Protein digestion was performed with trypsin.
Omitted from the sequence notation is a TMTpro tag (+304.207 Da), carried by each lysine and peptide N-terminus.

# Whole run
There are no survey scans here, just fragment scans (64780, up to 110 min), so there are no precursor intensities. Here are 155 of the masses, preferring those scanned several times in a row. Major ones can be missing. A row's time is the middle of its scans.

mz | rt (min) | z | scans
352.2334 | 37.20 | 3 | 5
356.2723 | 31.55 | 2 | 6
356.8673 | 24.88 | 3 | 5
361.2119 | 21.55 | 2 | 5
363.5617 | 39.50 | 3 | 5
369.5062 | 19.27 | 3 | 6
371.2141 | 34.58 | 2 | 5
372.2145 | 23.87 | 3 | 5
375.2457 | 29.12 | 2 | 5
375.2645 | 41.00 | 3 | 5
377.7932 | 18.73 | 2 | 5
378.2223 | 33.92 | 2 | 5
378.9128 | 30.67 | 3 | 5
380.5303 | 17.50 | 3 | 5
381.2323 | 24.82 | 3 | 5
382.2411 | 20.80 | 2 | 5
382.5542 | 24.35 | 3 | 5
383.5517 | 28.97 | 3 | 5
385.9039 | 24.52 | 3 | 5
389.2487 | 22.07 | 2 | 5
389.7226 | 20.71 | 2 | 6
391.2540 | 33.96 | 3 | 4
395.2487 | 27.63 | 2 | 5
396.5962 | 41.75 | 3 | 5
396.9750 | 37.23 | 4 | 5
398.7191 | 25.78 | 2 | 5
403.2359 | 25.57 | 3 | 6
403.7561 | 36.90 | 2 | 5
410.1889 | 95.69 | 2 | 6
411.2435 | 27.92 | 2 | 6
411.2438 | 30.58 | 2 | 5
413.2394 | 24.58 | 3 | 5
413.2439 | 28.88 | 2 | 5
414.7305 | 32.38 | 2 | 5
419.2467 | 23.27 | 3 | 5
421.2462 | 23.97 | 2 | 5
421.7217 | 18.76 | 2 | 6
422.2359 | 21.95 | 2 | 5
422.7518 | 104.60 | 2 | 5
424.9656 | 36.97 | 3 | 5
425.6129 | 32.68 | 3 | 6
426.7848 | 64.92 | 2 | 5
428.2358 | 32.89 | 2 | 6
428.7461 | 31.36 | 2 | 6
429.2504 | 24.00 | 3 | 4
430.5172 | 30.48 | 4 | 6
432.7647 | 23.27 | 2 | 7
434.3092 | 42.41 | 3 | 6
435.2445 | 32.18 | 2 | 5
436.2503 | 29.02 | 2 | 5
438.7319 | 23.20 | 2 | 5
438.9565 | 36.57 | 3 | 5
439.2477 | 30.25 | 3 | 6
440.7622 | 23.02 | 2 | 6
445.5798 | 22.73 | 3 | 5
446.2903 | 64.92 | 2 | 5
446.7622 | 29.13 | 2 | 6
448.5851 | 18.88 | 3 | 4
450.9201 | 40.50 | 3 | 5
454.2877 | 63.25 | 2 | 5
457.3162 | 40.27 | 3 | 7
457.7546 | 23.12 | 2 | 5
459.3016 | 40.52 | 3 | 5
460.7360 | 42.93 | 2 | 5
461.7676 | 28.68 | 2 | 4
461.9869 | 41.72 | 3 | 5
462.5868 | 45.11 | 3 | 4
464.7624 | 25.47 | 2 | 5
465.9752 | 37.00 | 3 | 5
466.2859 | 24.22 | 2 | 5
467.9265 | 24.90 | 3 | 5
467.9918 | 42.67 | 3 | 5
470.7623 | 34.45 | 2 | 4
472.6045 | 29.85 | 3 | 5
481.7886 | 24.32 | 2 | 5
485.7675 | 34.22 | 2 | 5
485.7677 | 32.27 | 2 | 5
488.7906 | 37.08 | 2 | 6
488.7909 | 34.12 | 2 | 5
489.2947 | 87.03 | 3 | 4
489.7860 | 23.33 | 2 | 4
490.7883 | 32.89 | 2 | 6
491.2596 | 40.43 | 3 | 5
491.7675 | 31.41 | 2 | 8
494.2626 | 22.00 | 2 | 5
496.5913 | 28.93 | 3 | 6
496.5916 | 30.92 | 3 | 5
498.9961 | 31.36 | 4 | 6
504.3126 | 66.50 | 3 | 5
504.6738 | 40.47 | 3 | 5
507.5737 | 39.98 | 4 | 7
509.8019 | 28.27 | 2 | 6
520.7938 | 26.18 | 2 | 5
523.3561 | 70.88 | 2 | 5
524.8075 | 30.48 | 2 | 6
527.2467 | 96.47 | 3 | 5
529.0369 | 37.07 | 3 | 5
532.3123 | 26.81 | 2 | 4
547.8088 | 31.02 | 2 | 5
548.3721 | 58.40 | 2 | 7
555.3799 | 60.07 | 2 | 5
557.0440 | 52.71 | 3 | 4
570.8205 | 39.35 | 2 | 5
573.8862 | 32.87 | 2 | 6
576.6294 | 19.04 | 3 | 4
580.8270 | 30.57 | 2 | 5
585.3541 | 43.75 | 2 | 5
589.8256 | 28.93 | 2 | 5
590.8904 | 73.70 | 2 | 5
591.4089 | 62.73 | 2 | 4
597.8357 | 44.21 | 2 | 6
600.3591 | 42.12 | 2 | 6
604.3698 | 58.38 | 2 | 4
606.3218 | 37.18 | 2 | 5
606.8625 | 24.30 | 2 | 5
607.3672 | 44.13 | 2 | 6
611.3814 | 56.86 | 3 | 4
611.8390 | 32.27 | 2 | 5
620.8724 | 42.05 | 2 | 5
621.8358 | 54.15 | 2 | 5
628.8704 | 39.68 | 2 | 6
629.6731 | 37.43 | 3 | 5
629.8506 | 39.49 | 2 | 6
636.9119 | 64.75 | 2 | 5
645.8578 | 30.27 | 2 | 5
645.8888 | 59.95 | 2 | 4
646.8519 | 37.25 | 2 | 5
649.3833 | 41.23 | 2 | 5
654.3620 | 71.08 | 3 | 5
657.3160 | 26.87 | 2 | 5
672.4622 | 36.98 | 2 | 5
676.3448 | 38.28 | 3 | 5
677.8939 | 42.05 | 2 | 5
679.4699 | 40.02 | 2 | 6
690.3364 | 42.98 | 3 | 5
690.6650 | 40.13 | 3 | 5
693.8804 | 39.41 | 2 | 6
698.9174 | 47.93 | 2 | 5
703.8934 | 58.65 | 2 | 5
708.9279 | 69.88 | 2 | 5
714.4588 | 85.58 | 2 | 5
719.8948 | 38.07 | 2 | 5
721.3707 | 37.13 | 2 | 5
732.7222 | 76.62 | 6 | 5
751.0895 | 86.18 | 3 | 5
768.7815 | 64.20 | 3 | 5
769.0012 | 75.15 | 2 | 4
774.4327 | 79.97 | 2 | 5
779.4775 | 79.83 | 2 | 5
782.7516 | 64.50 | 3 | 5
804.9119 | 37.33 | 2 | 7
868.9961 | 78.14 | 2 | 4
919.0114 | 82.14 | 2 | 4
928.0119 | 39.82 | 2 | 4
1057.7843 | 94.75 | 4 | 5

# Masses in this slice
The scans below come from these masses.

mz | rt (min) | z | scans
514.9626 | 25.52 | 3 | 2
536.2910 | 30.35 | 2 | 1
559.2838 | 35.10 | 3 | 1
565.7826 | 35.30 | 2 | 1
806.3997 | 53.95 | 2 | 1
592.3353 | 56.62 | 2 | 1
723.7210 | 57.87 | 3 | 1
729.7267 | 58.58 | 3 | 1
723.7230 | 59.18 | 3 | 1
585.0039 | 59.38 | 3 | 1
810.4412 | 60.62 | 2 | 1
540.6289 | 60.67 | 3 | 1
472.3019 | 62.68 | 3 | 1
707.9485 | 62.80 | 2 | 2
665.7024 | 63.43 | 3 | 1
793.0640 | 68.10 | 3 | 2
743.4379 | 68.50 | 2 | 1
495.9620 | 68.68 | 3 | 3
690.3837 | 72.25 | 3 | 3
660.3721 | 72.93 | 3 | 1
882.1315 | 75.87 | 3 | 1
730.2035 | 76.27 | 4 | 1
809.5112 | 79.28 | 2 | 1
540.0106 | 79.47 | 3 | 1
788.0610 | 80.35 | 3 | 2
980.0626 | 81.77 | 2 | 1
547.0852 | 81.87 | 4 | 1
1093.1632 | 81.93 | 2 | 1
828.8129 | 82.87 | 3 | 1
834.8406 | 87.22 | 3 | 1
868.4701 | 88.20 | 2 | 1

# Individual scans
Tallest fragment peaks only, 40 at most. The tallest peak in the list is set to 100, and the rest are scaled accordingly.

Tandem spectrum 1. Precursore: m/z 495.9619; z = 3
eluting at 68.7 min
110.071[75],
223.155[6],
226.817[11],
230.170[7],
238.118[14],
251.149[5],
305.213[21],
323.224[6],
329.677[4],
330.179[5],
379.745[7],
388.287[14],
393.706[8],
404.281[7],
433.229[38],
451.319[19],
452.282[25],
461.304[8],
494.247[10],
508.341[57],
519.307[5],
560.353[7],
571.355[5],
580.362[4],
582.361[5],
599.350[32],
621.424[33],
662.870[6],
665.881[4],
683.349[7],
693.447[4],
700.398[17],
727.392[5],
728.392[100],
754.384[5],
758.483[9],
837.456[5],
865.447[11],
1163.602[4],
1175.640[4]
Potential peptides:
1. FFEHLKG: 99%
Fragment annotation:
- b3, 728.39
- Imm-H, 110.07
- y2, 508.34
- b4++, 433.23
- y3, 621.42
- b2, 599.35
- b1, 452.28
- tag ion, 305.21
- a3, 700.40
- b4, 865.45
- y4, 758.48
- y4++, 379.75
- int(HL-CO), 223.16
- int(HL), 251.15
- a2, 571.36
- a4, 837.46

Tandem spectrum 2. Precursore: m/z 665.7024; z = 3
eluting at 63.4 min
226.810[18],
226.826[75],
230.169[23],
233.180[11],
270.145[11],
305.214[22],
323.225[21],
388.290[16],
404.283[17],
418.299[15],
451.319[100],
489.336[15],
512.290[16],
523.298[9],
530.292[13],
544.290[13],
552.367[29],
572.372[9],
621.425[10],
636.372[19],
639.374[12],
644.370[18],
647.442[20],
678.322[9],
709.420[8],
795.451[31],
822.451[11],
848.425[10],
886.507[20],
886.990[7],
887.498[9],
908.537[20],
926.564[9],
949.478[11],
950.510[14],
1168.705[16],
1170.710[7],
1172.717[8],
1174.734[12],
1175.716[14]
Potential peptides:
1. LAM(ox)WQHLENTK: 99%
Fragment annotation:
- y1, 451.32
- y4, 795.45
- y2, 552.37
- tag ion, 305.21
- b5-CH4SO, 886.51
- y5, 908.54
- b3, 636.37
- precursor-CH4SO+++, 644.37
- b2, 489.34
- b1, 418.30
- b5, 950.51
- b6++, 544.29
- b4, 822.45
- b3-CH4SO, 572.37
- y6++, 523.30

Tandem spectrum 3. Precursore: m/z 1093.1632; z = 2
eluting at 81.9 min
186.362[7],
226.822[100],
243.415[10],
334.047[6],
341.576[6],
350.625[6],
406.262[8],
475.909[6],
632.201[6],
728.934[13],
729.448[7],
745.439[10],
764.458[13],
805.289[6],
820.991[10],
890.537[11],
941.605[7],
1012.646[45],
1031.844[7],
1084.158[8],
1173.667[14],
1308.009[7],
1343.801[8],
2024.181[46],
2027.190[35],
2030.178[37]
Potential peptides:
1. TGKYDAVIALGTVIR: 99%
Fragment annotation:
- y10, 1012.65
- b5, 1173.67
- b9++, 764.46
- b8++, 728.93
- y14++, 890.54
- b10++, 820.99
- b7, 1343.80
- precursor-H2O++, 1084.16
- b1, 406.26
- y9, 941.61
- y7, 729.45

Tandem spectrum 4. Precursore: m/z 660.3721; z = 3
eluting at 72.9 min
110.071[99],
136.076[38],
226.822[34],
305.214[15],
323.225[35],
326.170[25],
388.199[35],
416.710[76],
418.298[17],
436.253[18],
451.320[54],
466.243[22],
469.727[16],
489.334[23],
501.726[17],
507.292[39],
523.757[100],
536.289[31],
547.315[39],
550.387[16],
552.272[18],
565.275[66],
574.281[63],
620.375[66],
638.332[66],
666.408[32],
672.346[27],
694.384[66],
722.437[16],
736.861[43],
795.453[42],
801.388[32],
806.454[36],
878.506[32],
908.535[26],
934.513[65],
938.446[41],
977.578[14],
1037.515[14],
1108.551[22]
Against scan 2, this peptide measures about 15.99 Da lighter. The peaks in common include scan 2's b1, b2, y1, y4 and y5. Moved by the same mass, divided by the ion's charge: that scan's b3 to 620.38, b4 to 806.45, b5 to 934.51, b6++ to 536.29.
Potential peptides:
1. LAMWQHLENTK: 99%
Fragment annotation:
- Imm-H, 110.07
- b3, 620.38
- b5, 934.51
- y1, 451.32
- y4, 795.45
- b4, 806.45
- y3, 666.41
- b6++, 536.29
- y5, 908.54
- b2, 489.33
- b1, 418.30
- tag ion, 305.21

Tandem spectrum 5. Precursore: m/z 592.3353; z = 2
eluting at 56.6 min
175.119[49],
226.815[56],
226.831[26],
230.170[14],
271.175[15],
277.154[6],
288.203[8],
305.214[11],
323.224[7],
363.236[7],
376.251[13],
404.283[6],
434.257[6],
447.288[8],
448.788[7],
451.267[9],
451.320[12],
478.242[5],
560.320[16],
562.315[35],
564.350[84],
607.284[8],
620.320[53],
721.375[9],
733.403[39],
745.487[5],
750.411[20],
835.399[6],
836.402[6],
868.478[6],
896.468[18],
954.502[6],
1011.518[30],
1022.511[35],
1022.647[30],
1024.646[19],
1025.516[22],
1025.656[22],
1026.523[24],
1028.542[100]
Potential peptides:
1. EADLYLR: 95%
Fragment annotation:
- y4, 564.35
- b3, 620.32
- y1, 175.12
- b4, 733.40
- y6, 750.41
- b5, 896.47
- y2-NH3, 271.18
- tag ion, 305.21
- y3, 451.27
- y2, 288.20
- a5, 868.48
- b1, 434.26
Apparently also in the isolation window: AADM(ox)TGADIEAMTR (3+, m/z 591.62): b2 447.29, y4 478.24, b3 562.32, y5 607.28, y7 835.40

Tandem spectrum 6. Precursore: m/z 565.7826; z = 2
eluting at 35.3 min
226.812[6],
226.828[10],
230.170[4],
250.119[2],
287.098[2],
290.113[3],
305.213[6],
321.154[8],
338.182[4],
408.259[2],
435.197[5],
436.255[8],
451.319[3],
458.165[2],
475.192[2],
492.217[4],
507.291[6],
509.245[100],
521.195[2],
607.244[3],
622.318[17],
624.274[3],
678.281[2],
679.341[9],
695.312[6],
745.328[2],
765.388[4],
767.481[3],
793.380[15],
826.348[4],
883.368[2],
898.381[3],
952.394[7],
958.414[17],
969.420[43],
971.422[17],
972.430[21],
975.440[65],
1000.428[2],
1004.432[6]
Potential peptides:
1. MADGNYR: 99%
Fragment annotation:
- y4, 509.25
- b3, 622.32
- b5, 793.38
- b4, 679.34
- y2-NH3, 321.15
- b1, 436.26
- y6, 695.31
- tag ion, 305.21
- b2, 507.29
- y3-NH3, 435.20
- y2, 338.18
- a5, 765.39
- y4-NH3, 492.22
- y5-NH3, 607.24
- y5, 624.27
- int(DGN), 287.10
- a1, 408.26
- y6-NH3, 678.28

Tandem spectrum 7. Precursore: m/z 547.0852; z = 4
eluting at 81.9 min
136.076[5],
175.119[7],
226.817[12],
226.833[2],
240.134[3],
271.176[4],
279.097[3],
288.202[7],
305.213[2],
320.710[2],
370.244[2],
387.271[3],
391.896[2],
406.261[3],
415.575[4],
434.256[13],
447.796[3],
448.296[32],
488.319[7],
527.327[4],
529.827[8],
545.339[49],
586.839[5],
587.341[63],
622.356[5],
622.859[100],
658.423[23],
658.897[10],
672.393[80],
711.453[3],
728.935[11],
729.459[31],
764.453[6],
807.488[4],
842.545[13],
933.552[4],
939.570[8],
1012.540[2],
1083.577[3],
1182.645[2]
Same neutral mass as scan 3, in a different charge state and at about the same time. Recurring here: that scan's b1, b8++, b9++ and y7.
Potential peptides:
1. TGKYDAVIALGTVIR: 99%
Fragment annotation:
- b6++, 622.86
- b7++, 672.39
- b5++, 587.34
- y5, 545.34
- b3++, 448.30
- y7, 729.46
- y6, 658.42
- y8, 842.55
- b8++, 728.94
- b4++, 529.83
- y1, 175.12
- y2, 288.20
- y4, 488.32
- b9++, 764.45
- Imm-Y, 136.08
- y5-H2O, 527.33
- y2-NH3, 271.18
- int(YD), 279.10
- y7-H2O, 711.45
- b1, 406.26
- y3, 387.27
- tag ion, 305.21
- y6-H2O++, 320.71
- y3-NH3, 370.24

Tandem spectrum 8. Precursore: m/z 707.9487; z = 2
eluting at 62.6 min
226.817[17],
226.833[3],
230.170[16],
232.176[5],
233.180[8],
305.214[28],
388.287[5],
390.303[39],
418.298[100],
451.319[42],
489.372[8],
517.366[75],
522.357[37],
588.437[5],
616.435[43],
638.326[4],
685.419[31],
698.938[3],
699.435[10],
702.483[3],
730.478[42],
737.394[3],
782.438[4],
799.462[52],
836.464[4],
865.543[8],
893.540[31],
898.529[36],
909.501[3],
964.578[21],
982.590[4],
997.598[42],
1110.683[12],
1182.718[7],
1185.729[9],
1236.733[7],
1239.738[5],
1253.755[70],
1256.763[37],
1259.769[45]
Potential peptides:
1. IVVNYAK: 99%
Fragment annotation:
- b1, 418.30
- b2, 517.37
- y4, 799.46
- b3, 616.44
- b4, 730.48
- y1, 451.32
- y6, 997.60
- a1, 390.30
- y2, 522.36
- y5, 898.53
- b5, 893.54
- y3, 685.42
- tag ion, 305.21
- b6, 964.58
- precursor-NH3++, 699.44
- a5, 865.54
- a2, 489.37
- a3, 588.44
- y4-NH3, 782.44
- a4, 702.48
- precursor-H2O++, 698.94

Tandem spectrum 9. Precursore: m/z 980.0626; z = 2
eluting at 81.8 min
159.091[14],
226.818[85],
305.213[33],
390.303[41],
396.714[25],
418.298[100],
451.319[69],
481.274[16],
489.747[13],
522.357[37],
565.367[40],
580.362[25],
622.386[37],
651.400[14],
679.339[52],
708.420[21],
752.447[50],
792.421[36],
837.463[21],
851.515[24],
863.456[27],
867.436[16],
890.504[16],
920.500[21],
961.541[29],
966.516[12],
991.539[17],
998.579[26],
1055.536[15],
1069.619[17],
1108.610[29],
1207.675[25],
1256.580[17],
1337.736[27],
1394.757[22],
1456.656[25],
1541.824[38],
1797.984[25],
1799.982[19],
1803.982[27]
Potential peptides:
1. IFGPGNAFVTEAK: 99%
Fragment annotation:
- b1, 418.30
- y1, 451.32
- y4, 752.45
- a1, 390.30
- b2, 565.37
- y12, 1541.82
- y2, 522.36
- b3, 622.39
- tag ion, 305.21
- b8, 1108.61
- b7, 961.54
- y10, 1337.74
- y6, 998.58
- b9, 1207.68
- y5, 851.52
- y11, 1394.76
- y7, 1069.62
- b6, 890.50
- y3, 651.40
Apparently also in the isolation window: EMNIADYDAELWQAM(ox)EQEK (3+, m/z 980.14): y2 580.36, b3 679.34, y3 708.42, b4 792.42, y4 837.46, b5 863.46, y6 1055.54, b8 1256.58, b10 1456.66

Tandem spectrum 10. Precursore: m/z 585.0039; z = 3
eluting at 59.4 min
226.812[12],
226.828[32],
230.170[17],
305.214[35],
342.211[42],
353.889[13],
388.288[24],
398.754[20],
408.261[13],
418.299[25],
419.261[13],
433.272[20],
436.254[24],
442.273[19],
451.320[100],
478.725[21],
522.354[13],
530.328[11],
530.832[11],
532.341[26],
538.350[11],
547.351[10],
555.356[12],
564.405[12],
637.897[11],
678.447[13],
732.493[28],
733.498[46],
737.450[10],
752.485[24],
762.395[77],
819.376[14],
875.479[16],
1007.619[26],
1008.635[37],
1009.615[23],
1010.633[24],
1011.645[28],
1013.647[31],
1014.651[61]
Potential peptides:
1. QVN(deam)DIAENIK: 95%
Fragment annotation:
- y1, 451.32
- b4, 762.40
- tag ion, 305.21
- b2, 532.34
- b1, 433.27
- b5, 875.48
- y3, 678.45
- y2, 564.41

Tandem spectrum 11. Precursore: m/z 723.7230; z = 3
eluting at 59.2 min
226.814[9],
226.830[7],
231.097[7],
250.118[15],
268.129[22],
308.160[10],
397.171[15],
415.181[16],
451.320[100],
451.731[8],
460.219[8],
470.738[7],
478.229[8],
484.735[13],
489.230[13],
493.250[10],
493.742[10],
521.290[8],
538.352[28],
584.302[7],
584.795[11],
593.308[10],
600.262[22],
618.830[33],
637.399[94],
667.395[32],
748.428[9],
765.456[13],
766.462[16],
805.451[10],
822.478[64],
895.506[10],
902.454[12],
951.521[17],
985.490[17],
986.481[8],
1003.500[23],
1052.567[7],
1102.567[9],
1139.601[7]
Potential peptides:
1. SELD(-h2o)NGTVTAEVESK: 80%
Fragment annotation:
- y1, 451.32
- y3, 667.40
- y2, 538.35
- b7, 1003.50
- b7-H2O, 985.49
- y4, 766.46
- b6, 902.45
- y5, 895.51
- y14+++, 593.31
- b8, 1102.57
- b2, 521.29
- b7-NH3, 986.48

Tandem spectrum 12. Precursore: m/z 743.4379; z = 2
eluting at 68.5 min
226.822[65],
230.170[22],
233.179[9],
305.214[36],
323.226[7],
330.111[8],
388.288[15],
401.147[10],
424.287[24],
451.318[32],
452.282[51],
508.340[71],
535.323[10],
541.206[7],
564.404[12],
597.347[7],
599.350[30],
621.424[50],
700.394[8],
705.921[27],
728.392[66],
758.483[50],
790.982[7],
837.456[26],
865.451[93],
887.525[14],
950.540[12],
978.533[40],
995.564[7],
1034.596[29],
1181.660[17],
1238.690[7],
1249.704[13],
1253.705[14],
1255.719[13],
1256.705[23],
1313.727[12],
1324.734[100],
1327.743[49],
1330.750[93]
The same neutral mass as scan 1, at another charge and at about the same time. Shared peaks include that scan's b1, b2, b3, b4, y2, y3 and y4.
Potential peptides:
1. FFEHLKG: 99%
Fragment annotation:
- b4, 865.45
- y2, 508.34
- b3, 728.39
- b1, 452.28
- y3, 621.42
- y4, 758.48
- b5, 978.53
- tag ion, 305.21
- b2, 599.35
- y6, 1034.60
- b6++, 705.92
- a4, 837.46
- a1, 424.29
- y5, 887.53
- a5, 950.54
- a3, 700.39

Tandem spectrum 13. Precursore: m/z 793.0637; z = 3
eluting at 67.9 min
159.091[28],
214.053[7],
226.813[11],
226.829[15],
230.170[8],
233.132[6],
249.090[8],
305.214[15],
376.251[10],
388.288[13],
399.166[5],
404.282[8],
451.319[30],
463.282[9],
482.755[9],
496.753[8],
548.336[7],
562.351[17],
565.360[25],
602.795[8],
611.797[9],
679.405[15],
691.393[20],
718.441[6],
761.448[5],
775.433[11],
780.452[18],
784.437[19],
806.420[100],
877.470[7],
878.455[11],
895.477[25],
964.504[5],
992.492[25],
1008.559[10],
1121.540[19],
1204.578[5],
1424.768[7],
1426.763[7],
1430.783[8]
Potential peptides:
1. ASVEDWETM(ox)IDTNNK: 99%
Fragment annotation:
- b5, 806.42
- y1, 451.32
- Imm-W, 159.09
- y5, 895.48
- y2, 565.36
- b6, 992.49
- b4, 691.39
- b7, 1121.54
- y4, 780.45
- b3, 562.35
- y3, 679.41
- tag ion, 305.21
- y5-NH3, 878.46
- y6, 1008.56
- b1, 376.25
- b2, 463.28
- int(TM(ox)), 249.09
- y5-H2O, 877.47
- y2-NH3, 548.34
- a6, 964.50
- b8-H2O, 1204.58

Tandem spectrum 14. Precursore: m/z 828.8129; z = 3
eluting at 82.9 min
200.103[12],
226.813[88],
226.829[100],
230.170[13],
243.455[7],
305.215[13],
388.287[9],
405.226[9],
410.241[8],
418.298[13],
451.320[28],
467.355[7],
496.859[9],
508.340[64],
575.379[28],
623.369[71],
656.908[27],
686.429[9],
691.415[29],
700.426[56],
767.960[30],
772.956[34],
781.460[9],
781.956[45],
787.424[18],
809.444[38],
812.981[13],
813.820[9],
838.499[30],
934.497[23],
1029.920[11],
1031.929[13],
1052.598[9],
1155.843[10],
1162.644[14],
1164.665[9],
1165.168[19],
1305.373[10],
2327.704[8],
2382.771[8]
Potential peptides:
1. LKGLEYSYLWN(deam)GK: 90%
Fragment annotation:
- y3, 623.37
- y2, 508.34
- b7++, 700.43
- b8++, 781.96
- y4, 809.44
- b8-H2O++, 772.96
- b9++, 838.50
- b7-H2O++, 691.42
- b5++, 575.38
- y1, 451.32
- b6++, 656.91
- b1, 418.30
- tag ion, 305.22
- y4++, 405.23

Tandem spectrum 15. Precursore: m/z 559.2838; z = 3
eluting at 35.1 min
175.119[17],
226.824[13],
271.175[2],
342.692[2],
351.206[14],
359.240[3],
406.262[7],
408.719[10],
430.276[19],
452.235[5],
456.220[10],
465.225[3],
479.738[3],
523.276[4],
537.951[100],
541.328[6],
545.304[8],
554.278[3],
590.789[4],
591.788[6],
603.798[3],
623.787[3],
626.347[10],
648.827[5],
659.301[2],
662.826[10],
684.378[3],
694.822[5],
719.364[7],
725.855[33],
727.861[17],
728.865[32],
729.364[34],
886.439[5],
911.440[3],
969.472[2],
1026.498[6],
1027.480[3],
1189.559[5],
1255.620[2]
Potential peptides:
1. TYGM(ox)SDRDAALR: 99%
Fragment annotation:
- precursor-CH4SO+++, 537.95
- y4, 430.28
- y1, 175.12
- y6++, 351.21
- b3, 626.35
- y7++, 408.72
- y5, 545.30
- b1, 406.26
- a2, 541.33
- y8-NH3, 886.44
- b10++, 694.82
- y8++, 452.24
- y6-NH3, 684.38
- b8++, 623.79
- y3, 359.24
- b6-CH4SO, 911.44
- y2-NH3, 271.18
- y6-NH3++, 342.69
- b9++, 659.30

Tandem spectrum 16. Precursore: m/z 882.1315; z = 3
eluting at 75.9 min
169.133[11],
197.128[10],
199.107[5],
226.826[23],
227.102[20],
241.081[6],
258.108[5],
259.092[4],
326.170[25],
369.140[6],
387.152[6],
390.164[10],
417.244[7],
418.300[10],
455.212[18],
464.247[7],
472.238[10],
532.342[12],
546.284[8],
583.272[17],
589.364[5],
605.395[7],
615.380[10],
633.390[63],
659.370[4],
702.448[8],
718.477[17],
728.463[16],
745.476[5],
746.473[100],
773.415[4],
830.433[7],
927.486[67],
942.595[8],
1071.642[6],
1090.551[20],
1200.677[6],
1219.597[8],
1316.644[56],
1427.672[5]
Potential peptides:
1. INTIPVEEQPEYPGNLELER: 99%
Fragment annotation:
- b4, 746.47
- y8, 927.49
- b3, 633.39
- y11, 1316.64
- int(PVE), 326.17
- int(PE), 227.10
- y9, 1090.55
- int(PVEE), 455.21
- int(PVEEQ), 583.27
- a4, 718.48
- b4-H2O, 728.46
- b2, 532.34
- int(PV-CO), 169.13
- int(PV), 197.13
- int(PEY), 390.16
- b1, 418.30
- b3-H2O, 615.38
- y10, 1219.60
- y4, 546.28
- b6, 942.60
- y3, 417.24
- y8++, 464.25
- y7, 830.43
- a3, 605.40
- b7, 1071.64
- int(EE-H2O), 241.08
- int(EEQ-H2O), 369.14
- int(EEQ), 387.15
- b8, 1200.68
- int(PE-CO), 199.11
- y12-NH3, 1427.67
- int(EQ), 258.11
- int(EE), 259.09
- y5, 659.37
- y6, 773.42

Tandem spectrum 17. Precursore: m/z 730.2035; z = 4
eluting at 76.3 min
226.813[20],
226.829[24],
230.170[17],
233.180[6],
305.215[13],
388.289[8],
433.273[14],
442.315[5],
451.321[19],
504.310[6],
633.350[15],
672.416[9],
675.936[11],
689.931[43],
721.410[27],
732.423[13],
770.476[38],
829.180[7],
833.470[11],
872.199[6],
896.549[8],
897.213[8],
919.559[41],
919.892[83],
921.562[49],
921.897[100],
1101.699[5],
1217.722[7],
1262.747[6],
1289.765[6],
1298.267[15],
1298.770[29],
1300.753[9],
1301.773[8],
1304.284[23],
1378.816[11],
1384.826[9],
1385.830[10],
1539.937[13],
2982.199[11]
Potential peptides:
1. QAEVTLKPVLESMKK: 99%
Fragment annotation:
- b7++, 689.93
- y8++, 770.48
- y1, 451.32
- b3, 633.35
- b1, 433.27
- tag ion, 305.22
- b4, 732.42
- y8, 1539.94
- b5, 833.47
- y6++, 672.42
- y14+++, 829.18
- b2, 504.31
- y2++, 442.32
- y4, 1101.70

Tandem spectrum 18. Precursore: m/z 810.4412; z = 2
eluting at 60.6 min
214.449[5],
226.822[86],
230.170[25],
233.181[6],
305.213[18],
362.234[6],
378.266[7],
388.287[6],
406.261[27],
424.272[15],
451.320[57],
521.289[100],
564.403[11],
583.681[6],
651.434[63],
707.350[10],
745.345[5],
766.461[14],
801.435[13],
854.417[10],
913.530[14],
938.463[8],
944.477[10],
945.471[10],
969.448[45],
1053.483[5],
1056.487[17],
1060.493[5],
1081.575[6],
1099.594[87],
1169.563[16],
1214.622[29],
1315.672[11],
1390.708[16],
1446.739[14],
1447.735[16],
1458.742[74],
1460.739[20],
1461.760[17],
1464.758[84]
Potential peptides:
1. TN(deam)GEFDSLK: 99%
Fragment annotation:
- b2, 521.29
- y7, 1099.59
- y3, 651.43
- y1, 451.32
- b6, 969.45
- y8, 1214.62
- b1, 406.26
- tag ion, 305.21
- b7, 1056.49
- b8, 1169.56
- y4, 766.46
- y5, 913.53
- precursor-H2O++, 801.44
- y2, 564.40
- b4, 707.35
- b5, 854.42
- a1, 378.27
- y7-H2O, 1081.58

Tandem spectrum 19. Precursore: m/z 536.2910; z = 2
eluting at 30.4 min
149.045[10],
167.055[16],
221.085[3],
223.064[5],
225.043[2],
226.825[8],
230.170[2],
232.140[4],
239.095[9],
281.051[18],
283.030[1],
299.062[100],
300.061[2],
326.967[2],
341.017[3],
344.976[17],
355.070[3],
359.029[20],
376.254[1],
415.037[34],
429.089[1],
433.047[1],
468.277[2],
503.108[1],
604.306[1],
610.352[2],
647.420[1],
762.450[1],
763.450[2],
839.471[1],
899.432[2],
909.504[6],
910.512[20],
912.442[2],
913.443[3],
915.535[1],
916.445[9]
Potential peptides:
1. YAATEGR: 90%
Fragment annotation:
- y2, 232.14
- b3, 610.35
- b1, 468.28
- y6, 604.31

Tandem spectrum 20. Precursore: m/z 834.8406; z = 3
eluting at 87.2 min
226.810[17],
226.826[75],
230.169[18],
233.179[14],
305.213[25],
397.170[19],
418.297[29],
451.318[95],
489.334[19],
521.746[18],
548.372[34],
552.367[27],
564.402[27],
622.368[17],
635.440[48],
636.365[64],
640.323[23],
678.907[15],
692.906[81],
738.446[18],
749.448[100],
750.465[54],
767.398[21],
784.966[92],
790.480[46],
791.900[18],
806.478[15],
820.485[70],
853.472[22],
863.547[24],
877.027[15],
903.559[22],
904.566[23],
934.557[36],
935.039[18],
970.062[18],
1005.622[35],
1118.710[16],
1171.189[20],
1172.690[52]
Potential peptides:
1. YGDKAQLLAAIDALK: 99%
Fragment annotation:
- b8++, 749.45
- y1, 451.32
- b9++, 784.97
- b7++, 692.91
- b10++, 820.49
- b6++, 636.37
- y4, 750.47
- y3, 635.44
- y7, 1005.62
- y2, 564.40
- tag ion, 305.21
- y5, 863.55
- b3, 640.32
- b13++, 970.06
- y8, 1118.71
- b11++, 877.03
Apparently also in the isolation window: IAMLGIPPSDM(ox)SIDWTK (3+, m/z 833.79): b2 489.33, y2 552.37, y3 738.45, b5 790.48, y4 853.47, b6 903.56

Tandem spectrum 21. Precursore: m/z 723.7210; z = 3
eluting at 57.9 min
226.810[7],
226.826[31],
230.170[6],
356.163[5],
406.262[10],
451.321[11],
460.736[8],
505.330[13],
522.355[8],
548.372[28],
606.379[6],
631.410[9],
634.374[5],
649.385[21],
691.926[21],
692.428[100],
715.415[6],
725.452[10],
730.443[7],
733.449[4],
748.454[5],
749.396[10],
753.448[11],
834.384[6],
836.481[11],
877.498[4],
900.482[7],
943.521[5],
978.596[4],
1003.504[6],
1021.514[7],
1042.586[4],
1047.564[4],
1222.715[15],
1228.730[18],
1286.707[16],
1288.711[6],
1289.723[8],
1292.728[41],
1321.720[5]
Potential peptides:
1. SELDNGTVTAEVES(-h2o)K: 55%
2. SELDNGTVTAEVE(-h2o)SK: 35%
Fragment annotation under the best match:
- y3, 649.39
- y1, 451.32
- b4, 749.40
- y10-H2O isotope, 1289.72
- y4-H2O, 730.44
- b7, 1021.51
- a3, 606.38
- y10-H2O, 1288.71
- b7-H2O, 1003.50
- b3, 634.37
- y4, 748.45
- y5, 877.50

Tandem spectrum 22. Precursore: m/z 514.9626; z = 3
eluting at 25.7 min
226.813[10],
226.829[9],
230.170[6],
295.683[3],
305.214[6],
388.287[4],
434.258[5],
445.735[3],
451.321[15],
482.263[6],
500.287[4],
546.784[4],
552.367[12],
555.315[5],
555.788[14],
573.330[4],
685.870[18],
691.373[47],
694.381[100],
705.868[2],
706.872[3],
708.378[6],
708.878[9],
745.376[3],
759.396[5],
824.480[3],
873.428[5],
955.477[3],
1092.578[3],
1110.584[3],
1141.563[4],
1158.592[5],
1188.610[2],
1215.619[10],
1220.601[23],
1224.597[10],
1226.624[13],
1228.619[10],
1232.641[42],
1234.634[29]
Potential peptides:
1. EREGNTTK: 90%
Fragment annotation:
- y1, 451.32
- y2, 552.37
- tag ion, 305.21
- y7++, 555.32
- b1, 434.26
- b4-NH3, 759.40
- b5-NH3, 873.43
- b2-NH3, 573.33
- b7++, 546.78
- y5, 824.48
- b5++, 445.74
- b2++, 295.68

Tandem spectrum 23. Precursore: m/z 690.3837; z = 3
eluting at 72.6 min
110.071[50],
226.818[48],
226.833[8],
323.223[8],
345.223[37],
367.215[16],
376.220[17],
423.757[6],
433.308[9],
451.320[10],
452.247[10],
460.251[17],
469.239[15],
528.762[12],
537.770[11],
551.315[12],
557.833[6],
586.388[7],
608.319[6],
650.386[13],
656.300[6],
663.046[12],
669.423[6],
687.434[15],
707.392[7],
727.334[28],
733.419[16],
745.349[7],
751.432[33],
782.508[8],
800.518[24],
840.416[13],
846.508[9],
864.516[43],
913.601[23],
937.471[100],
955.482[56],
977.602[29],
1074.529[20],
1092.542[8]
Potential peptides: no peptide assigned

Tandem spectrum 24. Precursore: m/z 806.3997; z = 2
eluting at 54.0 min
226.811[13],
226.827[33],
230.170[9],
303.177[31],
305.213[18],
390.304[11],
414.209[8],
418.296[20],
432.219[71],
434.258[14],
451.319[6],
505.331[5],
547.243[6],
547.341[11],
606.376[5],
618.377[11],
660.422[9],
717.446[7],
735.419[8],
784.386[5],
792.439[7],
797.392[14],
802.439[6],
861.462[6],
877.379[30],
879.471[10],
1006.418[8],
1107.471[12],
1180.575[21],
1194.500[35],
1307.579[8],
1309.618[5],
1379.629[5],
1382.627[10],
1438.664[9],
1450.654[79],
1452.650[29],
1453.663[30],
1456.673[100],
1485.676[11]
Potential peptides:
1. LSTEGSWDEGAR: 99%
Fragment annotation:
- y4, 432.22
- y11, 1194.50
- y3, 303.18
- y8, 877.38
- b8, 1180.58
- b1, 418.30
- tag ion, 305.21
- precursor-H2O++, 797.39
- y10, 1107.47
- a1, 390.30
- b6, 879.47
- b4, 735.42
- y4-H2O, 414.21
- y9, 1006.42
- b5, 792.44
- b6-H2O, 861.46
- y5, 547.24
- b9, 1309.62
- b3, 606.38
- b2, 505.33

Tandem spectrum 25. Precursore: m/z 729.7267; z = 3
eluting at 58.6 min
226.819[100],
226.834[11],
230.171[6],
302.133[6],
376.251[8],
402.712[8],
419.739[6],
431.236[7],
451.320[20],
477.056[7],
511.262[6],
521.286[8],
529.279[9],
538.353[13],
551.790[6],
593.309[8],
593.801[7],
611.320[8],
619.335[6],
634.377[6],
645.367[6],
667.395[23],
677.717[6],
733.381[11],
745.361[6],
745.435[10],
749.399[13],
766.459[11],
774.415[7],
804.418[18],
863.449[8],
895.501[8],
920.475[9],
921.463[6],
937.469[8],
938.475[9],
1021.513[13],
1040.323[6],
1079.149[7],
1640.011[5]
Potential peptides:
1. SELDNGTVTAEVESK: 99%
Fragment annotation:
- y3, 667.40
- y1, 451.32
- b7, 1021.51
- y2, 538.35
- b4, 749.40
- y4, 766.46
- b6, 920.48
- b2, 521.29
- b5, 863.45
- y5, 895.50
- b3, 634.38
- int(TAE), 302.13
Apparently also in the isolation window: AAGDNAMANQYETLANAR (3+, m/z 729.02): y4 431.24, b4 619.34, y6 645.37, b5 733.38, y7 774.42, b6 804.42, y8 937.47

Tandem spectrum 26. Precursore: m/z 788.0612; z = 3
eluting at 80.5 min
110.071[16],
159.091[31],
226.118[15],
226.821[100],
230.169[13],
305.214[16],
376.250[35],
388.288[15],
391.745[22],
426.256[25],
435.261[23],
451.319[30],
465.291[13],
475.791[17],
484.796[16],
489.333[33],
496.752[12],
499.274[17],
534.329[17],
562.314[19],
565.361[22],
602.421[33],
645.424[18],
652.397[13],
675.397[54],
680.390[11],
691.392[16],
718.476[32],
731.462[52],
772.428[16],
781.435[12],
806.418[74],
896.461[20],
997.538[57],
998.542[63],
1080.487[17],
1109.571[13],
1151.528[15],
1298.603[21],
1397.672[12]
Against scan 13, the neutral mass is about 15.01 Da lighter. The peaks in common include that scan's b1, b4, b5, y1 and y2.
Potential peptides:
1. ASVEDWETMIDTN(deam)NK: 98%
Fragment annotation:
- b5, 806.42
- b1, 376.25
- Imm-W, 159.09
- y1, 451.32
- y2, 565.36
- y5, 896.46
- b4, 691.39
- tag ion, 305.21
- y4, 781.44
- y3, 680.39

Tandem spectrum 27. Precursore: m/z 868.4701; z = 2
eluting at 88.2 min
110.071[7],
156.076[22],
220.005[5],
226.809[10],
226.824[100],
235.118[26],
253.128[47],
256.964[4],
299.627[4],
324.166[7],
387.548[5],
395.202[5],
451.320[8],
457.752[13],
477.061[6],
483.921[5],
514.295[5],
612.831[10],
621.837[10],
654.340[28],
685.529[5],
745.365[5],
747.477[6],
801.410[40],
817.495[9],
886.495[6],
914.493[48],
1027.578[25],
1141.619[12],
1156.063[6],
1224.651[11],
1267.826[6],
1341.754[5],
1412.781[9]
Potential peptides:
1. SFDFILNTVAAPH: 99%
Fragment annotation:
- b5, 914.49
- y2, 253.13
- b4, 801.41
- b3, 654.34
- y2-H2O, 235.12
- b6, 1027.58
- y1, 156.08
- b7, 1141.62
- b8-H2O, 1224.65
- b10, 1412.78
- y3, 324.17
- Imm-H, 110.07
- a5, 886.50
- y4, 395.20

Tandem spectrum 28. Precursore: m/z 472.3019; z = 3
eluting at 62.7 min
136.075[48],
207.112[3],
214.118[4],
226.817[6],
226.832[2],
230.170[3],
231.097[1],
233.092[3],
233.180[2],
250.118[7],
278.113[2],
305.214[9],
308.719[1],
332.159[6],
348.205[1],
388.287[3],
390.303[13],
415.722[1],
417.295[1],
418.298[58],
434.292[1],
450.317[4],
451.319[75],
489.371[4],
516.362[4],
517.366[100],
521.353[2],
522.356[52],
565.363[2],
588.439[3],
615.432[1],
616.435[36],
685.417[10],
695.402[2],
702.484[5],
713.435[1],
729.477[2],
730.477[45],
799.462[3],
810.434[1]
The same neutral mass as scan 8, in a different charge state and at about the same time. Shared peaks include scan 8's b1, b2, b3, b4, y1, y2, y3 and y4.
Potential peptides:
1. IVVNYAK: 99%
Fragment annotation:
- b2, 517.37
- y1, 451.32
- b1, 418.30
- y2, 522.36
- Imm-Y, 136.08
- b4, 730.48
- b3, 616.44
- a1, 390.30
- y3, 685.42
- tag ion, 305.21
- int(NY-CO), 250.12
- a4, 702.48
- int(VN), 214.12
- a2, 489.37
- a3, 588.44
- y4, 799.46
- int(NY), 278.11
- y1-NH3, 434.29

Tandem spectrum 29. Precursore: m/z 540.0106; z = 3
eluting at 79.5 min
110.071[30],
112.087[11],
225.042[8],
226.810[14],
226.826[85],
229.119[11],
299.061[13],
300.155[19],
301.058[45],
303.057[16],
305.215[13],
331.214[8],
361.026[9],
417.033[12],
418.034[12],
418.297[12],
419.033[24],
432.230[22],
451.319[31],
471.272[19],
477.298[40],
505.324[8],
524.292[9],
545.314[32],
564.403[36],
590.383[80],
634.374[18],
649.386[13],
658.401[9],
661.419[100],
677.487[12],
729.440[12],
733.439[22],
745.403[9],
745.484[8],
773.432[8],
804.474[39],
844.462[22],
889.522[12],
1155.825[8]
Potential peptides:
1. LSEVAHLLK: 99%
Fragment annotation:
- b5, 804.47
- y2, 564.40
- y1, 451.32
- Imm-H, 110.07
- b4, 733.44
- b6++, 471.27
- int(EVA), 300.16
- b3, 634.37
- tag ion, 305.22
- b1, 418.30
- y3, 677.49

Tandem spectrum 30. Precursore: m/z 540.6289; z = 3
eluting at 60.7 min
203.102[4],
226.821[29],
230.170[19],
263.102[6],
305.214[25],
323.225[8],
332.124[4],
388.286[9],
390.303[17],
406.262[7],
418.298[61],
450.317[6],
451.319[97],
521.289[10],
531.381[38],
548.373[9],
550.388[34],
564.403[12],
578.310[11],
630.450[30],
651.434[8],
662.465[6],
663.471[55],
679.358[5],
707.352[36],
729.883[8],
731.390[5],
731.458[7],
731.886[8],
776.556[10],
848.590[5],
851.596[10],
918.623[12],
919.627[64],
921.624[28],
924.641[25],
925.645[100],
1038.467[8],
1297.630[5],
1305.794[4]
Same neutral mass as scan 18, in a different charge state and at about the same time. Recurring here: scan 18's b1, b2, b4, y1, y2 and y3.
Potential peptides:
1. TN(deam)GEFDSLK: 99%
Fragment annotation:
- y1, 451.32
- b4, 707.35
- tag ion, 305.21
- y2, 564.40
- b3, 578.31
- b2, 521.29
- y3, 651.43
- b7-H2O, 1038.47
- b1, 406.26
- a4, 679.36

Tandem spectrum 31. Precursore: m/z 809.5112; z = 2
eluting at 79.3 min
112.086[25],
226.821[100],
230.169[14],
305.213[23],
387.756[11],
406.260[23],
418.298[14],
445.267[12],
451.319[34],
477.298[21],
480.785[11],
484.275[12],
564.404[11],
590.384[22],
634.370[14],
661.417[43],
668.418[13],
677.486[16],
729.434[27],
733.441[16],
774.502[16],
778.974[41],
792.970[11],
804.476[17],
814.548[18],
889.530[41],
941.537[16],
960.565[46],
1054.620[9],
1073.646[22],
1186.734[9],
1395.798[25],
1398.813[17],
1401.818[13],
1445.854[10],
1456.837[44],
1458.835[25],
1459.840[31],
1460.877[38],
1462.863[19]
The same neutral mass as scan 29, in a different charge state and at about the same time. Shared peaks include that scan's b1, b3, b4, b5, y1, y2 and y3.
Potential peptides:
1. LSEVAHLLK: 99%
Fragment annotation:
- y1, 451.32
- tag ion, 305.21
- y4, 814.55
- b5, 804.48
- b4, 733.44
- b6, 941.54
- y3, 677.49
- b3, 634.37
- b1, 418.30
- y2, 564.40
- b7, 1054.62

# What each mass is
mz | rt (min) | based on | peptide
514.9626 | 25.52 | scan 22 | EREGNTTK
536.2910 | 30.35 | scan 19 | YAATEGR
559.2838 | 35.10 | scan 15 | TYGM(ox)SDRDAALR
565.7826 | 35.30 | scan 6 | MADGNYR
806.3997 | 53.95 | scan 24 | LSTEGSWDEGAR
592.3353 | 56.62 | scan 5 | EADLYLR
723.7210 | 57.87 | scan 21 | SELDNGTVTAEVES(-h2o)K (site uncertain)
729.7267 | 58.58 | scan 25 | SELDNGTVTAEVESK
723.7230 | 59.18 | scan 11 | SELD(-h2o)NGTVTAEVESK (uncertain)
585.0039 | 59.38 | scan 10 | QVN(deam)DIAENIK
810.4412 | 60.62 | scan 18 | TN(deam)GEFDSLK
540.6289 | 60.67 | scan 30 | TN(deam)GEFDSLK
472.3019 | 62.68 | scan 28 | IVVNYAK
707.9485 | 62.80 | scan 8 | IVVNYAK
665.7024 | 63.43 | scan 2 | LAM(ox)WQHLENTK
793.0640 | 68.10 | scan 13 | ASVEDWETM(ox)IDTNNK
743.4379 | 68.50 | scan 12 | FFEHLKG
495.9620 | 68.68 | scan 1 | FFEHLKG
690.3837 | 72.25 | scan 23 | not assigned
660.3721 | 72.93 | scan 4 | LAMWQHLENTK
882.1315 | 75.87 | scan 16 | INTIPVEEQPEYPGNLELER
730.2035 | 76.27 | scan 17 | QAEVTLKPVLESMKK
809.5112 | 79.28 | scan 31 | LSEVAHLLK
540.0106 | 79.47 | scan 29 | LSEVAHLLK
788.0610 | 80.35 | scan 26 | ASVEDWETMIDTN(deam)NK
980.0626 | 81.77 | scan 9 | IFGPGNAFVTEAK
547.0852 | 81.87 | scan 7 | TGKYDAVIALGTVIR
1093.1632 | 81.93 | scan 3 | TGKYDAVIALGTVIR
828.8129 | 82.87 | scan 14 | LKGLEYSYLWN(deam)GK
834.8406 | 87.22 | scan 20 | YGDKAQLLAAIDALK
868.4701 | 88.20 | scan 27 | SFDFILNTVAAPH